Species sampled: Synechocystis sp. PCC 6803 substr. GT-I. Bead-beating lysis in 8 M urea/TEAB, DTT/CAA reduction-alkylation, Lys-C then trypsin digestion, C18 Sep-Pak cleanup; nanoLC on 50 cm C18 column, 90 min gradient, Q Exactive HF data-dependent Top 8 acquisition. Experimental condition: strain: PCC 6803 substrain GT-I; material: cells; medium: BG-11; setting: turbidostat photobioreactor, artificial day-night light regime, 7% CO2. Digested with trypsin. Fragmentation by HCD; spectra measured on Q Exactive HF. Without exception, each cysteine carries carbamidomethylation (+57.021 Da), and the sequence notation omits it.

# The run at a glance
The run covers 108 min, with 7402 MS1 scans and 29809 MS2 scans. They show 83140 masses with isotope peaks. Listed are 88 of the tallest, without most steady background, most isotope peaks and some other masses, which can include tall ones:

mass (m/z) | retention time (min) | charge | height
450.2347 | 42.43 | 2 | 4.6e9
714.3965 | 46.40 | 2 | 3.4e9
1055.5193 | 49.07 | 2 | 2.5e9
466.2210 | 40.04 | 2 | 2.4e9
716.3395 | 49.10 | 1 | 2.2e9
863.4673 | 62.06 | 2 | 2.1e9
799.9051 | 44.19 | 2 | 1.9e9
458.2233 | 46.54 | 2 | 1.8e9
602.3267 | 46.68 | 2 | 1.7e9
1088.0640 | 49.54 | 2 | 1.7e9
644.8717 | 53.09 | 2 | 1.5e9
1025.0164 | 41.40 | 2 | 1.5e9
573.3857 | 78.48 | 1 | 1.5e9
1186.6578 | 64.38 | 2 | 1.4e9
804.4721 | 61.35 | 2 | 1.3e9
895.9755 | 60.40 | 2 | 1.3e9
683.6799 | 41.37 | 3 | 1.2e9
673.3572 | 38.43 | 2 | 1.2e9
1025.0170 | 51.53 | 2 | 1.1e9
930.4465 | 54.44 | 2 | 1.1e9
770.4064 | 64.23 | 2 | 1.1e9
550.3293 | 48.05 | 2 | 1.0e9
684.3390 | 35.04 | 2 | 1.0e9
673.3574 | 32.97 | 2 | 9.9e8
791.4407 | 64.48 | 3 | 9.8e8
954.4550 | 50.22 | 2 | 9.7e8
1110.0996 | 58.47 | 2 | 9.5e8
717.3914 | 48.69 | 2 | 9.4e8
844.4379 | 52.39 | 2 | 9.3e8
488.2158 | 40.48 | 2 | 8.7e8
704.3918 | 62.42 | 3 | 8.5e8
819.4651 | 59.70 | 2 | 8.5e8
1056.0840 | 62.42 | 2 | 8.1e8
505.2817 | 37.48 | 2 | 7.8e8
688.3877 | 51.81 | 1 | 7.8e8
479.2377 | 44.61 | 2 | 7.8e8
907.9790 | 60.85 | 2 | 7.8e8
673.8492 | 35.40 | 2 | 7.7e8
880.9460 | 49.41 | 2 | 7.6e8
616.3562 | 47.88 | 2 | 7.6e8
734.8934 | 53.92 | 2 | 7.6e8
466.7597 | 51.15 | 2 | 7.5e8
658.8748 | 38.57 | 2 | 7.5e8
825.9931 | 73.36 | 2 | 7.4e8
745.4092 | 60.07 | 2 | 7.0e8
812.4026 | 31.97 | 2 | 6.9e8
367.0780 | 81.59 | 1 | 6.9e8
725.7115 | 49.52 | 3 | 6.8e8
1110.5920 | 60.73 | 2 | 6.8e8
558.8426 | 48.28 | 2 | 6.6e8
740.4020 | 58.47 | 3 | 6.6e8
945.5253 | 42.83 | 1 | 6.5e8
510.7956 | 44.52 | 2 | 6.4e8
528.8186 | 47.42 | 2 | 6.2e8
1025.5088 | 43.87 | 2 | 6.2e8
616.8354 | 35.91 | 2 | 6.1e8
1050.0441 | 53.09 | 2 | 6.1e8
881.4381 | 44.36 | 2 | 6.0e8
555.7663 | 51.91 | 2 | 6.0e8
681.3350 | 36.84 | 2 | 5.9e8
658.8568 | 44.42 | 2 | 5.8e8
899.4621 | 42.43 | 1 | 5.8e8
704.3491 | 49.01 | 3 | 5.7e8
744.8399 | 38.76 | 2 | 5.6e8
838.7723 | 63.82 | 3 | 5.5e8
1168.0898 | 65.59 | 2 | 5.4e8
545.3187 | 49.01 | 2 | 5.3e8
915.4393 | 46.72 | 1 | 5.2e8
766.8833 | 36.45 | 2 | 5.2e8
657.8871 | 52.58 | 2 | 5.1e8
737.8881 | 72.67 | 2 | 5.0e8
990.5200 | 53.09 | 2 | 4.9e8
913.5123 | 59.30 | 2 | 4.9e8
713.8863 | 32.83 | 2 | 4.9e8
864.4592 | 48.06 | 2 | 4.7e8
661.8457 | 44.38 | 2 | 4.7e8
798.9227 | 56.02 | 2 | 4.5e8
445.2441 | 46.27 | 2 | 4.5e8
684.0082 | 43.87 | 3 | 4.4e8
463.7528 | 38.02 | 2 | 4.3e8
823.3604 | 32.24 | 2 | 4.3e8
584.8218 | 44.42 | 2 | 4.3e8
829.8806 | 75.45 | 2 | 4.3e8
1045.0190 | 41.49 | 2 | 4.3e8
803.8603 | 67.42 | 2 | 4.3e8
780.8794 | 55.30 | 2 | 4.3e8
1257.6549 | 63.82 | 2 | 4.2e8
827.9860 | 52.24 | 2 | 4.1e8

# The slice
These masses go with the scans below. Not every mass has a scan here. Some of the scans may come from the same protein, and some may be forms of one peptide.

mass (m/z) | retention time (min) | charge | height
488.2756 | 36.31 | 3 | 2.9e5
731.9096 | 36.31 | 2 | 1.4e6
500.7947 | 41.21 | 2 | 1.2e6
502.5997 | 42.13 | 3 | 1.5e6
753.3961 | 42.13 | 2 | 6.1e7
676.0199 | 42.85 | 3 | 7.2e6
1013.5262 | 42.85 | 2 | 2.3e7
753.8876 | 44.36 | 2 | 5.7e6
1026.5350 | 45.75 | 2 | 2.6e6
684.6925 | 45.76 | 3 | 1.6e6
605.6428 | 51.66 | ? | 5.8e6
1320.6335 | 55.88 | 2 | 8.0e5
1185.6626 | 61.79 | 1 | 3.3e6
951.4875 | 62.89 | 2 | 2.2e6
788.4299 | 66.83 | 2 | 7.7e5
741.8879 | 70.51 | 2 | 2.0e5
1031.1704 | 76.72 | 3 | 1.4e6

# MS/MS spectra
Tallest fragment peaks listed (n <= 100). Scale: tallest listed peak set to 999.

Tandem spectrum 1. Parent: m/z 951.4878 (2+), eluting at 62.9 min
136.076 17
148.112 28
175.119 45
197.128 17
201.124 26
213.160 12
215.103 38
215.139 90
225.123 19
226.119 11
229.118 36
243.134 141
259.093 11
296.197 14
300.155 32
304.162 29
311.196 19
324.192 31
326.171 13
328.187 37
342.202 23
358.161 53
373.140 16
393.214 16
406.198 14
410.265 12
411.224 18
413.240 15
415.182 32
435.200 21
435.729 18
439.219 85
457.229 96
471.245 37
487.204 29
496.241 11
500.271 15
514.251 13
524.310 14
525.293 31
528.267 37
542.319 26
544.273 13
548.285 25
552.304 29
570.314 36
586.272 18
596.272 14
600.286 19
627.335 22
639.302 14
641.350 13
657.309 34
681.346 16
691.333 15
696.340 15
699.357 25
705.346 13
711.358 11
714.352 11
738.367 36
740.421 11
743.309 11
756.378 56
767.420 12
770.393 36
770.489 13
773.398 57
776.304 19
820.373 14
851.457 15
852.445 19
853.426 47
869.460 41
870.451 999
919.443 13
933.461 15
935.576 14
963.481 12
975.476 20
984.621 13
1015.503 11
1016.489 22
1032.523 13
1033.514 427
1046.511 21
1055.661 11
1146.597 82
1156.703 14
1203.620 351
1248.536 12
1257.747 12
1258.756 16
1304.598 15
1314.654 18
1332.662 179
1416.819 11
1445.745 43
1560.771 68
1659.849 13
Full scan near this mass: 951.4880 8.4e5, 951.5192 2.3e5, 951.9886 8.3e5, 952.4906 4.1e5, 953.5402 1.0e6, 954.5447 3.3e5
Suggested sequence: ELVDLEGLYPPQLMER
Confidence: 0.99
Source protein: Sll0066 protein (sll0066, Q55140)
Assigned peaks: 175.119: y1, 304.162: y2, 435.200: y3, 548.285: y4, 773.398: y6, 870.451: y7, 1033.514: y8, 1146.597: y9, 1203.620: y10, 1332.662: y11, 1445.745: y12, 1560.771: y13, 1659.849: y14, 243.134: b2, 342.202: b3, 457.229: b4, 570.314: b5, 699.357: b6, 756.378: b7, 869.460: b8, 1032.523: b9, 852.445: y7-H2O, 853.426: y7-NH3, 1015.503: y8-H2O, 1016.489: y8-NH3, 1314.654: y11-H2O, 225.123: b2-H2O, 324.192: b3-H2O, 439.219: b4-H2O, 552.304: b5-H2O, 681.346: b6-H2O, 738.367: b7-H2O, 851.457: b8-H2O, 215.139: a2, 542.319: a5, 201.124: int(DL-CO), 213.160: int(LV), 215.103: int(VD), 226.119: int(PQ), 229.118: int(DL), 300.155: int(LEG), 328.187: int(LVD), 358.161: int(DLE), 413.240: int(LEGL), 415.182: int(DLEG), 696.340: int(PPQLME), 136.076: imm(Y)
Likely also present: EIAGDGTTTATIIAQALVR [z=2] - 770.489: y7, 984.621: y9, 1055.661: y10, 1156.703: y11, 1257.747: y12

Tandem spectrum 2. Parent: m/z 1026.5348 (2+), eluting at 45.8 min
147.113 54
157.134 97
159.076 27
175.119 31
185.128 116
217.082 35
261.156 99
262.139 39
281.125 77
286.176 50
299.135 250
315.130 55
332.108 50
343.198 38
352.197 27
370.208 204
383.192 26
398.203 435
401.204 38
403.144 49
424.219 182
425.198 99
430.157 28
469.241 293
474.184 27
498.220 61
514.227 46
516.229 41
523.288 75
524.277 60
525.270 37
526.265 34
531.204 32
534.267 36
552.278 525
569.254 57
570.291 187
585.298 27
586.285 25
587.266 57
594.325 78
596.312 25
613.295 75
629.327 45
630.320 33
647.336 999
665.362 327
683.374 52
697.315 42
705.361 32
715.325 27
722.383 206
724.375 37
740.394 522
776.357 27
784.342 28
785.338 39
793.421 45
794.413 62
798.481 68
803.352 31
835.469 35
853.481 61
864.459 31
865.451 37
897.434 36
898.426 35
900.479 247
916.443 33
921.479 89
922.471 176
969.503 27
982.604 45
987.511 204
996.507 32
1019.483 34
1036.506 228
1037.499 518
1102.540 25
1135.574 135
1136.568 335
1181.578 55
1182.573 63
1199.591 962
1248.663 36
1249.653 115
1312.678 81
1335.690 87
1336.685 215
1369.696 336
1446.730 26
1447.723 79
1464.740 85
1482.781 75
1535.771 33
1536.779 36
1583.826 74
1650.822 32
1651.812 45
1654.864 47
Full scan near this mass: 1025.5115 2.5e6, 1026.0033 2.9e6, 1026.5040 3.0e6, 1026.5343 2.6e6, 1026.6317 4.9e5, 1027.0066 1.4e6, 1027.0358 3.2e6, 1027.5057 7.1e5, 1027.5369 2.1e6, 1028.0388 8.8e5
Suggested sequence: (+26.02)-AGSGVATLGLPDSPGVPSNTTK
Confidence: 0.90
Source protein: Glutamate-1-semialdehyde 2,1-aminomutase (hemL, Q55665)
Assigned peaks: 147.113: y1, 647.336: y6, 900.479: y9, 987.511: y10, 1102.540: y11, 1199.591: y12, 1312.678: y13, 1369.696: y14, 1482.781: y15, 1583.826: y16, 1654.864: y17, 299.135: b4, 398.203: b5, 469.241: b6, 570.291: b7, 683.374: b8, 740.394: b9, 853.481: b10, 1249.653: b14, 629.327: y6-H2O, 969.503: y10-H2O, 1181.578: y12-H2O, 1182.573: y12-NH3, 281.125: b4-H2O, 552.278: b7-H2O, 665.362: b8-H2O, 722.383: b9-H2O, 835.469: b10-H2O, 370.208: a5, 286.176: int(ATL), 343.198: int(ATLG), 383.192: int(GLPD)

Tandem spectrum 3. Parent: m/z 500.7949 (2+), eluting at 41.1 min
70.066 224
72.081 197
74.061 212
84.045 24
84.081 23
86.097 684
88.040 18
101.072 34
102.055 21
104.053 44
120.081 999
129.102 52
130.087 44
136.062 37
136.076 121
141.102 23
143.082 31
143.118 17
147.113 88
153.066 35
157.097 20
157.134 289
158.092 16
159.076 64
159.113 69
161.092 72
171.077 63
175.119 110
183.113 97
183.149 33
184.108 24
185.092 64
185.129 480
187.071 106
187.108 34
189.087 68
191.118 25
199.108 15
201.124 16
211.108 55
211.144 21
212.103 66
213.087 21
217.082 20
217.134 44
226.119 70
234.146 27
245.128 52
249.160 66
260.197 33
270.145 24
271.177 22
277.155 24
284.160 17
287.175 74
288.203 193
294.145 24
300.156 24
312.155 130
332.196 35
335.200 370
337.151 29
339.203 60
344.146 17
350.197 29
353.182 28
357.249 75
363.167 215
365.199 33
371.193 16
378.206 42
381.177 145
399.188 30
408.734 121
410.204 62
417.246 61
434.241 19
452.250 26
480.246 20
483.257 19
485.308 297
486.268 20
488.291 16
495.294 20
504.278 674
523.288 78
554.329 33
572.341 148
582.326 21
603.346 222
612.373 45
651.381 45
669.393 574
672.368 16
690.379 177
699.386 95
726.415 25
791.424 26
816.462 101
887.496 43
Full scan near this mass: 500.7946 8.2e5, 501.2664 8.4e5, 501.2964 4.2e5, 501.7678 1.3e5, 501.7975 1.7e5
Suggested sequence: LAFPSPQIK
Confidence: 0.99
Source protein: Slr0384 protein (slr0384, Q55598)
Assigned peaks: 147.113: y1, 260.197: y2, 485.308: y4, 572.341: y5, 669.393: y6, 335.200: y6++, 816.462: y7, 408.734: y7++, 887.496: y8, 185.129: b2, 332.196: b3, 129.102: y1-H2O, 130.087: y1-NH3, 554.329: y5-H2O, 651.381: y6-H2O, 157.134: a2, 157.097: int(PS-CO), 185.092: int(PS), 217.134: int(FP-CO), 226.119: int(PQ), 245.128: int(FP), 339.203: int(PQI), 410.204: int(PSPQ), 523.288: int(PSPQI), 70.066: imm(P), 84.045: imm(Q-NH3), 84.081: imm(K-NH3), 86.097: imm(L/I), 101.072: imm(Q), 120.081: imm(F)
Likely also present: DALPNMPIK [z=2] - 187.071: b2, 300.156: b3, 357.249: y3, 488.291: y4, 699.386: y6

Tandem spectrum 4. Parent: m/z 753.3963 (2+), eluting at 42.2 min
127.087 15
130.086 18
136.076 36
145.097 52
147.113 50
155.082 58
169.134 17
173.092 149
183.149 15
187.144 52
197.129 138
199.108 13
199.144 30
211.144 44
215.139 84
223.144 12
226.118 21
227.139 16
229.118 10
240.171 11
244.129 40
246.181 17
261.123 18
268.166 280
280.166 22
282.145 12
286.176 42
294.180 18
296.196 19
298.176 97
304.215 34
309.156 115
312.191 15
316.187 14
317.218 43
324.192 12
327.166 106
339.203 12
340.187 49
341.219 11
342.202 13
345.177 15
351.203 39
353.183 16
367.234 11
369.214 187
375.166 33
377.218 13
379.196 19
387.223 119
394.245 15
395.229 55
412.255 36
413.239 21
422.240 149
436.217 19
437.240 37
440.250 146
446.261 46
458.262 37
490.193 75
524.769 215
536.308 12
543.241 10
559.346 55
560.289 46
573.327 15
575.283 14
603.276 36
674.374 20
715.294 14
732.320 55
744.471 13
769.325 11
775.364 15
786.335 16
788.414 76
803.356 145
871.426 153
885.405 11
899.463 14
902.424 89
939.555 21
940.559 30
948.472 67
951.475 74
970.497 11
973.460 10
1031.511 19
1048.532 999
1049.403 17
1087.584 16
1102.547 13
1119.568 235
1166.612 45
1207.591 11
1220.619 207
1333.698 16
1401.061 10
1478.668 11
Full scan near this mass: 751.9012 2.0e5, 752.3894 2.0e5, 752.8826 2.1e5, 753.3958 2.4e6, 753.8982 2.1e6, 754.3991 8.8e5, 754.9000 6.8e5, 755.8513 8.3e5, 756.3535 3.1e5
Suggested sequence: ATLTAPYNDLEAVK
Confidence: 0.99
Source protein: Glutamate-1-semialdehyde 2,1-aminomutase (hemL, Q55665)
Assigned peaks: 147.113: y1, 246.181: y2, 317.218: y3, 446.261: y4, 559.346: y5, 674.374: y6, 788.414: y7, 951.475: y8, 1048.532: y9, 524.769: y9++, 1119.568: y10, 560.289: y10++, 1220.619: y11, 1333.698: y12, 173.092: b2, 286.176: b3, 387.223: b4, 458.262: b5, 130.086: y1-NH3, 1031.511: y9-NH3, 1102.547: y10-NH3, 155.082: b2-H2O, 268.166: b3-H2O, 369.214: b4-H2O, 440.250: b5-H2O, 145.097: a2, 187.144: int(TL-CO), 197.129: int(TL-H2O), 215.139: int(TL), 229.118: int(DL), 261.123: int(PY), 298.176: int(TLT-H2O), 316.187: int(TLT), 375.166: int(PYN), 413.239: int(LEAV), 490.193: int(PYND), 603.276: int(PYNDL), 732.320: int(PYNDLE), 136.076: imm(Y)

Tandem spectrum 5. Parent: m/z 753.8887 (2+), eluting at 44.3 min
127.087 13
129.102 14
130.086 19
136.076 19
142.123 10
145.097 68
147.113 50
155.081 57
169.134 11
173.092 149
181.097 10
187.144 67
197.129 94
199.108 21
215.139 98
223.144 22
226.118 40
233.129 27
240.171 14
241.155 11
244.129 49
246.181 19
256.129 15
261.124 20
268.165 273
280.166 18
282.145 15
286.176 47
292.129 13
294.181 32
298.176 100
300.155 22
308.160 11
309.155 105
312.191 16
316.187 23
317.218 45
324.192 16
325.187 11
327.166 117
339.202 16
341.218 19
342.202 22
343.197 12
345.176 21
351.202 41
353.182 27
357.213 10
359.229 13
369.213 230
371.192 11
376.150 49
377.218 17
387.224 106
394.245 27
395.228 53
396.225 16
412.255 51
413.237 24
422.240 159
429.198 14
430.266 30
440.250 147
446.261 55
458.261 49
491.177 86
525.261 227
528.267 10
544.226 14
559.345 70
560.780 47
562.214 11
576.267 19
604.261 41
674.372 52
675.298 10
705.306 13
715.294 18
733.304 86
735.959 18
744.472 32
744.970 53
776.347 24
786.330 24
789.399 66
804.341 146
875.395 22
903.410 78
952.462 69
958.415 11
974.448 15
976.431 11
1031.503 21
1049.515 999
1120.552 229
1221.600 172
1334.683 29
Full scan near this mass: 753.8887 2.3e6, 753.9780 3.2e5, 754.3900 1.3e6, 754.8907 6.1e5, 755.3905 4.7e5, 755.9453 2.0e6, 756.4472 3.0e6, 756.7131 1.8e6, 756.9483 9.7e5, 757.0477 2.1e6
Compared with scan 4, the neutral mass is about 0.98 Da heavier. The peaks in common include that scan's b4, b5, y1, y2, y3, y4, y5 and y6. Moved by the same mass, divided by the ion's charge: scan 4's y7 to 789.399, y8 to 952.462, y9 to 1049.515, y9++ to 525.261, y10 to 1120.552.
Suggested sequence: ATLTAPYN(+0.98)DLEAVK
Confidence: 0.99
Source protein: Glutamate-1-semialdehyde 2,1-aminomutase (hemL, Q55665)
Assigned peaks: 147.113: y1, 246.181: y2, 317.218: y3, 446.261: y4, 559.345: y5, 674.372: y6, 789.399: y7, 952.462: y8, 1049.515: y9, 525.261: y9++, 1120.552: y10, 560.780: y10++, 1221.600: y11, 1334.683: y12, 173.092: b2, 286.176: b3, 387.224: b4, 458.261: b5, 129.102: y1-H2O, 130.086: y1-NH3, 1031.503: y9-H2O, 155.081: b2-H2O, 268.165: b3-H2O, 369.213: b4-H2O, 440.250: b5-H2O, 145.097: a2, 359.229: a4, 430.266: a5, 187.144: int(TL-CO), 197.129: int(TL-H2O), 215.139: int(TL), 233.129: int(PY-CO), 261.124: int(PY), 282.145: int(EAV-H2O), 298.176: int(TLT-H2O), 300.155: int(EAV), 316.187: int(TLT), 376.150: int(PYN(+0.98)), 413.237: int(LEAV), 429.198: int(DLEA), 491.177: int(PYN(+0.98)D), 604.261: int(PYN(+0.98)DL), 733.304: int(PYN(+0.98)DLE), 136.076: imm(Y)

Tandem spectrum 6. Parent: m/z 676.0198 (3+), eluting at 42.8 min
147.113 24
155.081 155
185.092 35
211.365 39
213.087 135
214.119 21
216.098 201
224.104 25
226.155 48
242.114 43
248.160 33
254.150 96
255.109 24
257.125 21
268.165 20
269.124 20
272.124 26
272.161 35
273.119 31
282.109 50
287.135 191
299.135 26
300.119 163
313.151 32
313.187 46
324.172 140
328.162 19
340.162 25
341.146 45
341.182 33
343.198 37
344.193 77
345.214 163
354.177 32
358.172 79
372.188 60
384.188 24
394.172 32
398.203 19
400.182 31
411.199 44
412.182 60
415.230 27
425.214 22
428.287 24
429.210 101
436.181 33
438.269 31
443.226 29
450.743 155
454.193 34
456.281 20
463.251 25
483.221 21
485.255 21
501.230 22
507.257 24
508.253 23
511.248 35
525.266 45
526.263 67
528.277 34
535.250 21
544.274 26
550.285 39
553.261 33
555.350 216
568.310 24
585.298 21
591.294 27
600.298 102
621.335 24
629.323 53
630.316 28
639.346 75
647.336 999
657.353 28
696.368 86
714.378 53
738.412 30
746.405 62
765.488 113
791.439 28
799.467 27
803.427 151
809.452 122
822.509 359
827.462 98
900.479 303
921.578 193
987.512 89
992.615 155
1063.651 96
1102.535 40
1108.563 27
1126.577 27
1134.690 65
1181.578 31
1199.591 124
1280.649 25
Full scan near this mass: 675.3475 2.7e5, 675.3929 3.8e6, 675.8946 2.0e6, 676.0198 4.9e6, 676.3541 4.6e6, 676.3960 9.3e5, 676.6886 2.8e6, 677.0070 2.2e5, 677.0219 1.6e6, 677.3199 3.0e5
Relative to scan 2, the neutral mass is about 26.02 Da lighter. Shared peaks include that scan's y1, y6, y9, y10, y11 and y12. Shifted by that mass: that scan's b4 to 273.119, b5 to 372.188, b6 to 443.226, b7 to 544.274, b8 to 657.353.
Suggested sequence: AGSGVATLGLPDSPGVPSNTTK
Confidence: 0.99
Source protein: Glutamate-1-semialdehyde 2,1-aminomutase (hemL, Q55665)
Assigned peaks: 147.113: y1, 248.160: y2, 463.251: y4, 550.285: y5, 647.336: y6, 324.172: y6++, 746.405: y7, 803.427: y8, 900.479: y9, 450.743: y9++, 987.512: y10, 1102.535: y11, 1199.591: y12, 600.298: y12++, 216.098: b3, 273.119: b4, 372.188: b5, 443.226: b6, 544.274: b7, 657.353: b8, 714.378: b9, 827.462: b10, 1126.577: b13, 1280.649: b15, 629.323: y6-H2O, 485.255: y10-H2O++, 1181.578: y12-H2O, 591.294: y12-H2O++, 255.109: b4-H2O, 354.177: b5-H2O, 425.214: b6-H2O, 526.263: b7-H2O, 639.346: b8-H2O, 696.368: b9-H2O, 809.452: b10-H2O, 1108.563: b13-H2O, 344.193: a5, 415.230: a6, 799.467: a10, 155.081: int(PG), 185.092: int(SP), 213.087: int(PD), 224.104: int(SPG-H2O), 242.114: int(SPG), 254.150: int(PGV), 268.165: int(GLP), 272.161: int(VAT), 282.109: int(PDS-H2O), 299.135: int(PSN), 300.119: int(PDS), 341.182: int(SPGV), 343.198: int(ATLG), 398.203: int(VPSN), 400.182: int(PSNT), 454.193: int(PDSPG), 501.230: int(PSNTT), 553.261: int(PDSPGV)
Likely also present: TNAAAVGPIPLPTK [z=2] - 287.135: b3, 345.214: y3, 358.172: b4, 429.210: b5, 528.277: b6, 555.350: y5, 585.298: b7, 765.488: y7, 822.509: y8, 921.578: y9, 992.615: y10, 1063.651: y11, 1134.690: y12

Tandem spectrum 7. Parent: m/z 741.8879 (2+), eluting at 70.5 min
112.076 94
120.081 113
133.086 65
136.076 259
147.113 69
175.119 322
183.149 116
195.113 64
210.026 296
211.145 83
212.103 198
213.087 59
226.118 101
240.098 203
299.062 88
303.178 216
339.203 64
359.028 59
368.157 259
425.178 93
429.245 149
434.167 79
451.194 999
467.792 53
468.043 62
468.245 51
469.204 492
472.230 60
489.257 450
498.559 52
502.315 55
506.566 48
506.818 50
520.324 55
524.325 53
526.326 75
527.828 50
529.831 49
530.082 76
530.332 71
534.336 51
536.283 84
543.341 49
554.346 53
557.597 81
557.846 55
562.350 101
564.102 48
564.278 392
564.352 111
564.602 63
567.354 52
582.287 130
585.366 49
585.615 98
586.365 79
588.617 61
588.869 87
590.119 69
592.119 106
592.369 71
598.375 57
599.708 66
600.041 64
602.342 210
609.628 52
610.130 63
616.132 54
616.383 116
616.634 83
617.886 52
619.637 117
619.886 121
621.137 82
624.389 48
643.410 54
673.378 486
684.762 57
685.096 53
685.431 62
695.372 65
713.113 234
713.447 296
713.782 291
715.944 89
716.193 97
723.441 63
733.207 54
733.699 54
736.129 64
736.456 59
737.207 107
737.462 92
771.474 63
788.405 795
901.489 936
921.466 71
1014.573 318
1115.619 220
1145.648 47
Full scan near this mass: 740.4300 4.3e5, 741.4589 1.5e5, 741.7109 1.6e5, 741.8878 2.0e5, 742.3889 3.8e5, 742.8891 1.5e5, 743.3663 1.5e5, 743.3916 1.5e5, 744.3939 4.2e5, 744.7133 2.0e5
Suggested sequence: (-17.03)-QQQTLLDALWQR
Confidence: 0.99
Source protein: Sll0066 protein (sll0066, Q55140)
Assigned peaks: 175.119: y1, 303.178: y2, 489.257: y3, 602.342: y4, 673.378: y5, 788.405: y6, 901.489: y7, 1014.573: y8, 1115.619: y9, 240.098: b2, 368.157: b3, 469.204: b4, 582.287: b5, 695.372: b6, 472.230: y3-NH3, 451.194: b4-H2O, 564.278: b5-H2O, 212.103: a2

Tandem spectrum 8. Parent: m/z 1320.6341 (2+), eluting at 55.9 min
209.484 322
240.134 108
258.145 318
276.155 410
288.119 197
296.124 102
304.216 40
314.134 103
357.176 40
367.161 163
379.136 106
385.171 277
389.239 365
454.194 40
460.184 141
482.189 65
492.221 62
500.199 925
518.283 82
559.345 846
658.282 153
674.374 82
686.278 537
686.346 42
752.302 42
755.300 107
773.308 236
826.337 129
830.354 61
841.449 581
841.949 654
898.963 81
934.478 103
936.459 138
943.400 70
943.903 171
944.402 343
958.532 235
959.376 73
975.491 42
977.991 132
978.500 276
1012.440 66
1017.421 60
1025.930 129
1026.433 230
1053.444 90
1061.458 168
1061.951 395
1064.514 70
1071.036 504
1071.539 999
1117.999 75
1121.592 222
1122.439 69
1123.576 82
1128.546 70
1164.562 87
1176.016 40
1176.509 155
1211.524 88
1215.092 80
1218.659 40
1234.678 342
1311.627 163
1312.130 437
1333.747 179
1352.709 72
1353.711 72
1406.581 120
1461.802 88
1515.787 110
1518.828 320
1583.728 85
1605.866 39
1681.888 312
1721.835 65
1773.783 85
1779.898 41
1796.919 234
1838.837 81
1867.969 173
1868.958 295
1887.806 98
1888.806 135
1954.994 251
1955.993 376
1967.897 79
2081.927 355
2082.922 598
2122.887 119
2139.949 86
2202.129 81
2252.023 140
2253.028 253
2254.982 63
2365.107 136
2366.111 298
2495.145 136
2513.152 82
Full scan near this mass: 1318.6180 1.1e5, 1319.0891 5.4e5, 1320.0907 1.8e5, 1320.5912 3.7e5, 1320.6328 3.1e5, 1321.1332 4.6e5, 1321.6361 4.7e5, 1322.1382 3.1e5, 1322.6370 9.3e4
Suggested sequence: (-17.03)-QTTADWSADYGQVLYRQDGLIEK
Confidence: 0.99
Source protein: Slr0338 protein (slr0338, Q55548)
Assigned peaks: 276.155: y2, 389.239: y3, 559.345: y5, 674.374: y6, 958.532: y8, 1121.592: y9, 1234.678: y10, 1333.747: y11, 1461.802: y12, 1518.828: y13, 1681.888: y14, 841.449: y14++, 1796.919: y15, 898.963: y15++, 1867.969: y16, 934.478: y16++, 1954.994: y17, 977.991: y17++, 1071.036: y18++, 1128.546: y19++, 314.134: b3, 385.171: b4, 500.199: b5, 686.278: b6, 773.308: b7, 959.376: b9, 1122.439: b10, 1406.581: b13, 1838.837: b16, 2081.927: b18, 2252.023: b20, 2365.107: b21, 258.145: y2-H2O, 1779.898: y15-NH3, 296.124: b3-H2O, 367.161: b4-H2O, 482.189: b5-H2O, 755.300: b7-H2O, 826.337: b8-H2O, 1061.458: b19-NH3++, 1117.999: b20-NH3++, 357.176: a4, 658.282: a6, 1311.627: p-H2O++, 1312.130: p-NH3++, 288.119: int(TAD), 460.184: int(ADWS), 841.949: y14++ isotope, 978.500: y17++ isotope, 1061.951: b19-NH3++ isotope, 1071.539: y18++ isotope, 1868.958: y16 isotope, 1955.993: y17 isotope, 2082.922: b18 isotope, 2253.028: b20 isotope, 2366.111: b21 isotope

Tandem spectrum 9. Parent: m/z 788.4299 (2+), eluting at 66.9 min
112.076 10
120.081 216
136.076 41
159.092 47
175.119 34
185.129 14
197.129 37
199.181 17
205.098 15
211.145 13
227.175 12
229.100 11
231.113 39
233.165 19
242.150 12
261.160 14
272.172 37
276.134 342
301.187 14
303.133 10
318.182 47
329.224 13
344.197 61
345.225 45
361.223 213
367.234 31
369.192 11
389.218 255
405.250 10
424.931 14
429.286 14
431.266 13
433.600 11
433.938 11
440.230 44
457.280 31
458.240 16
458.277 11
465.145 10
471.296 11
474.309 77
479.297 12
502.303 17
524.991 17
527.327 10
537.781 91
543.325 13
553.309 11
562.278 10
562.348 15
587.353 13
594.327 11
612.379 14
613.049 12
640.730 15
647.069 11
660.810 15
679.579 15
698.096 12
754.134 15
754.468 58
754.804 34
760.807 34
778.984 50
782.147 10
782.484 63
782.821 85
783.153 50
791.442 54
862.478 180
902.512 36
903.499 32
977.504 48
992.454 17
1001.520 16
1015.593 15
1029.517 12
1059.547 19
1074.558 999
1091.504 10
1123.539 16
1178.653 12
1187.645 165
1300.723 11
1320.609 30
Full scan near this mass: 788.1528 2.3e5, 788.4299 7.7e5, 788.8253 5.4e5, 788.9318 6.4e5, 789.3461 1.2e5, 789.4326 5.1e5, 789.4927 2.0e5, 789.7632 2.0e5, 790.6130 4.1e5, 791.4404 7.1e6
Suggested sequence: AGFILPDAGFLEGLR
Confidence: 0.99
Source protein: Glutamate-1-semialdehyde 2,1-aminomutase (hemL, Q55665)
Assigned peaks: 175.119: y1, 345.225: y3, 587.353: y5, 791.442: y7, 862.478: y8, 977.504: y9, 1074.558: y10, 537.781: y10++, 1187.645: y11, 594.327: y11++, 1300.723: y12, 276.134: b3, 389.218: b4, 502.303: b5, 361.223: a4, 474.309: a5, 199.181: int(IL-CO), 205.098: int(GF), 211.145: int(LP), 227.175: int(IL), 233.165: int(FI-CO), 261.160: int(FI), 318.182: int(GFI), 431.266: int(GFIL), 471.296: int(FILP), 120.081: imm(F)

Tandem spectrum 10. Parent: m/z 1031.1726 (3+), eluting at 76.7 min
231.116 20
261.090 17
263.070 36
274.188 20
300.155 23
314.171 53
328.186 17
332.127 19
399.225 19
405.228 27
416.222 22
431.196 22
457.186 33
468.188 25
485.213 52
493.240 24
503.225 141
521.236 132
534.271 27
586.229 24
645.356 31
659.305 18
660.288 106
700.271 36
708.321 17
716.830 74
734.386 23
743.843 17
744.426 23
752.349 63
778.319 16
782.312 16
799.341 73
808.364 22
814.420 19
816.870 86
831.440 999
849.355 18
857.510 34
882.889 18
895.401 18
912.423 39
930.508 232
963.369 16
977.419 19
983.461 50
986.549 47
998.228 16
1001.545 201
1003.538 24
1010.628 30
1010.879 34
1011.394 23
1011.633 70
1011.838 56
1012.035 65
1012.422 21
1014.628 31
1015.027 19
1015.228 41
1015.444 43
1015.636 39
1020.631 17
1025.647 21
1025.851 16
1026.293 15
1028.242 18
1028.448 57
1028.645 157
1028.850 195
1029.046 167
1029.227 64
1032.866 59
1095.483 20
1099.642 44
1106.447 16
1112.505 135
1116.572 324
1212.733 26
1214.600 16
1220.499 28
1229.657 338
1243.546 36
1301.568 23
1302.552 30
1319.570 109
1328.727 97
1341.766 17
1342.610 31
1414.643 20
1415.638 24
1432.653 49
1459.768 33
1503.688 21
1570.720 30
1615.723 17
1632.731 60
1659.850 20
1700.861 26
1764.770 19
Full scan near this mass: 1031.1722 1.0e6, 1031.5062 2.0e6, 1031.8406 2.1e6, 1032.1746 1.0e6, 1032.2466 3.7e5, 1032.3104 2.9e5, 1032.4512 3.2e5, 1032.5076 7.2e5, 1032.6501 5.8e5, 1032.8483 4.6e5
Suggested sequence: GTSFGAPCAQENVLAEMVIDAVPSIEMVR
Confidence: 0.99
Source protein: Glutamate-1-semialdehyde 2,1-aminomutase (hemL, Q55665)
Assigned peaks: 274.188: y2, 405.228: y3, 534.271: y4, 734.386: y6, 831.440: y7, 416.222: y7++, 930.508: y8, 1001.545: y9, 1116.572: y10, 1229.657: y11, 1328.727: y12, 1459.768: y13, 1659.850: y15, 521.236: b6, 778.319: b8, 849.355: b9, 977.419: b10, 1220.499: b12, 1319.570: b13, 1432.653: b14, 1503.688: b15, 1632.731: b16, 814.420: y7-NH3, 503.225: b6-H2O, 1301.568: b13-H2O, 1302.552: b13-NH3, 1414.643: b14-H2O, 1415.638: b14-NH3, 493.240: a6, 231.116: int(MV), 261.090: int(EM), 300.155: int(IDA), 314.171: int(LAE), 328.186: int(VID), 332.127: int(AEM), 399.225: int(VIDA), 431.196: int(AEMV), 457.186: int(PCAQ), 586.229: int(PCAQE), 700.271: int(PCAQEN)

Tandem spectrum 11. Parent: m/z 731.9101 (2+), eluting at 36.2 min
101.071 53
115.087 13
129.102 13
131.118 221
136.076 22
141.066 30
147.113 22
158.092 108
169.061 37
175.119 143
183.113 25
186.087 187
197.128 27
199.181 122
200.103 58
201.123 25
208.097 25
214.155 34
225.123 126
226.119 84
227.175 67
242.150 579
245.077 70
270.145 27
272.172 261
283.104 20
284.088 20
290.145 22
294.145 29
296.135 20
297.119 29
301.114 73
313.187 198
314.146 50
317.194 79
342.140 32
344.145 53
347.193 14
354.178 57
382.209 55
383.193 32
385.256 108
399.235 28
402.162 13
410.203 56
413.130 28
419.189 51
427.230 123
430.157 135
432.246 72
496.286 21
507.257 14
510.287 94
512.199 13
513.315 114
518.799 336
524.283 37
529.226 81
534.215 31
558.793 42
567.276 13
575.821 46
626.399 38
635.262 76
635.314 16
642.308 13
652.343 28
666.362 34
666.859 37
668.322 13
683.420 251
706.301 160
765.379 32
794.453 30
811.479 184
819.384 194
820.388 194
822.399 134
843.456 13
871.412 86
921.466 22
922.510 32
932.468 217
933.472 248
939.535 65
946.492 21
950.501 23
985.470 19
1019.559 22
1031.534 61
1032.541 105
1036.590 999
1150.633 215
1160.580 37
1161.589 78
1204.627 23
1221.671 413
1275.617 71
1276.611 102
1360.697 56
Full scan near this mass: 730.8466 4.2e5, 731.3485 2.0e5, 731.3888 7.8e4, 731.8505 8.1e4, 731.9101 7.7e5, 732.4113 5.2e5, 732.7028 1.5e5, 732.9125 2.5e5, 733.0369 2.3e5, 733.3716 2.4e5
Suggested sequence: LQANPQQGIQLPR
Confidence: 0.99
Source protein: Sll0066 protein (sll0066, Q55140)
Assigned peaks: 175.119: y1, 272.172: y2, 385.256: y3, 513.315: y4, 626.399: y5, 683.420: y6, 811.479: y7, 939.535: y8, 1036.590: y9, 518.799: y9++, 1150.633: y10, 575.821: y10++, 1221.671: y11, 242.150: b2, 313.187: b3, 427.230: b4, 524.283: b5, 652.343: b6, 950.501: b9, 158.092: y1-NH3, 496.286: y4-NH3, 794.453: y7-NH3, 922.510: y8-NH3, 1019.559: y9-NH3, 510.287: y9-NH3++, 666.859: y12-NH3++, 225.123: b2-NH3, 410.203: b4-NH3, 507.257: b5-NH3, 635.314: b6-NH3, 820.388: b8-NH3, 933.472: b9-NH3, 214.155: a2, 399.235: a4, 186.087: int(AN), 200.103: int(QA), 226.119: int(PQ), 314.146: int(QAN), 354.178: int(PQQ), 101.071: imm(Q)

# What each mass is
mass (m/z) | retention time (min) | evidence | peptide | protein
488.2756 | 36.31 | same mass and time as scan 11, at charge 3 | LQANPQQGIQLPR | Sll0066 protein (Q55140)
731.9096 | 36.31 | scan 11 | LQANPQQGIQLPR | Sll0066 protein (Q55140)
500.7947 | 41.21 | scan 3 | LAFPSPQIK | Slr0384 protein (Q55598)
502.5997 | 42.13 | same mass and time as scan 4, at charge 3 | ATLTAPYNDLEAVK | hemL
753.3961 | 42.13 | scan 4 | ATLTAPYNDLEAVK | hemL
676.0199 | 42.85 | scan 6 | AGSGVATLGLPDSPGVPSNTTK | hemL
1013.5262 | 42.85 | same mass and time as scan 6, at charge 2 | AGSGVATLGLPDSPGVPSNTTK | hemL
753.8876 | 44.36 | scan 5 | ATLTAPYN(+0.98)DLEAVK | hemL
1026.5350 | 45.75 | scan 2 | (+26.02)-AGSGVATLGLPDSPGVPSNTTK | hemL
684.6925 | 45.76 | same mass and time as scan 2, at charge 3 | (+26.02)-AGSGVATLGLPDSPGVPSNTTK | hemL
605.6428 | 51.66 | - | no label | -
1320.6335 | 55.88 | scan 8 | (-17.03)-QTTADWSADYGQVLYRQDGLIEK | Slr0338 protein (Q55548)
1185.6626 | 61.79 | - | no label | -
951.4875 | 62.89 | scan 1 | ELVDLEGLYPPQLMER | Sll0066 protein (Q55140)
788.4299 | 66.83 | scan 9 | AGFILPDAGFLEGLR | hemL
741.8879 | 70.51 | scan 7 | (-17.03)-QQQTLLDALWQR | Sll0066 protein (Q55140)
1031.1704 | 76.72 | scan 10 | GTSFGAPCAQENVLAEMVIDAVPSIEMVR | hemL

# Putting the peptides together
- Scans 1, 7 and 11: 3 peptides of Sll0066 protein (sll0066, Q55140). These scans cover residues 30-42, 229-244 and 269-280 of its 315 residues.
- Scans 2, 4, 5, 6, 9 and 10: 4 peptides of Glutamate-1-semialdehyde 2,1-aminomutase (hemL, Q55665). These scans cover residues 90-118, 161-196 and 218-232 of its 433 residues.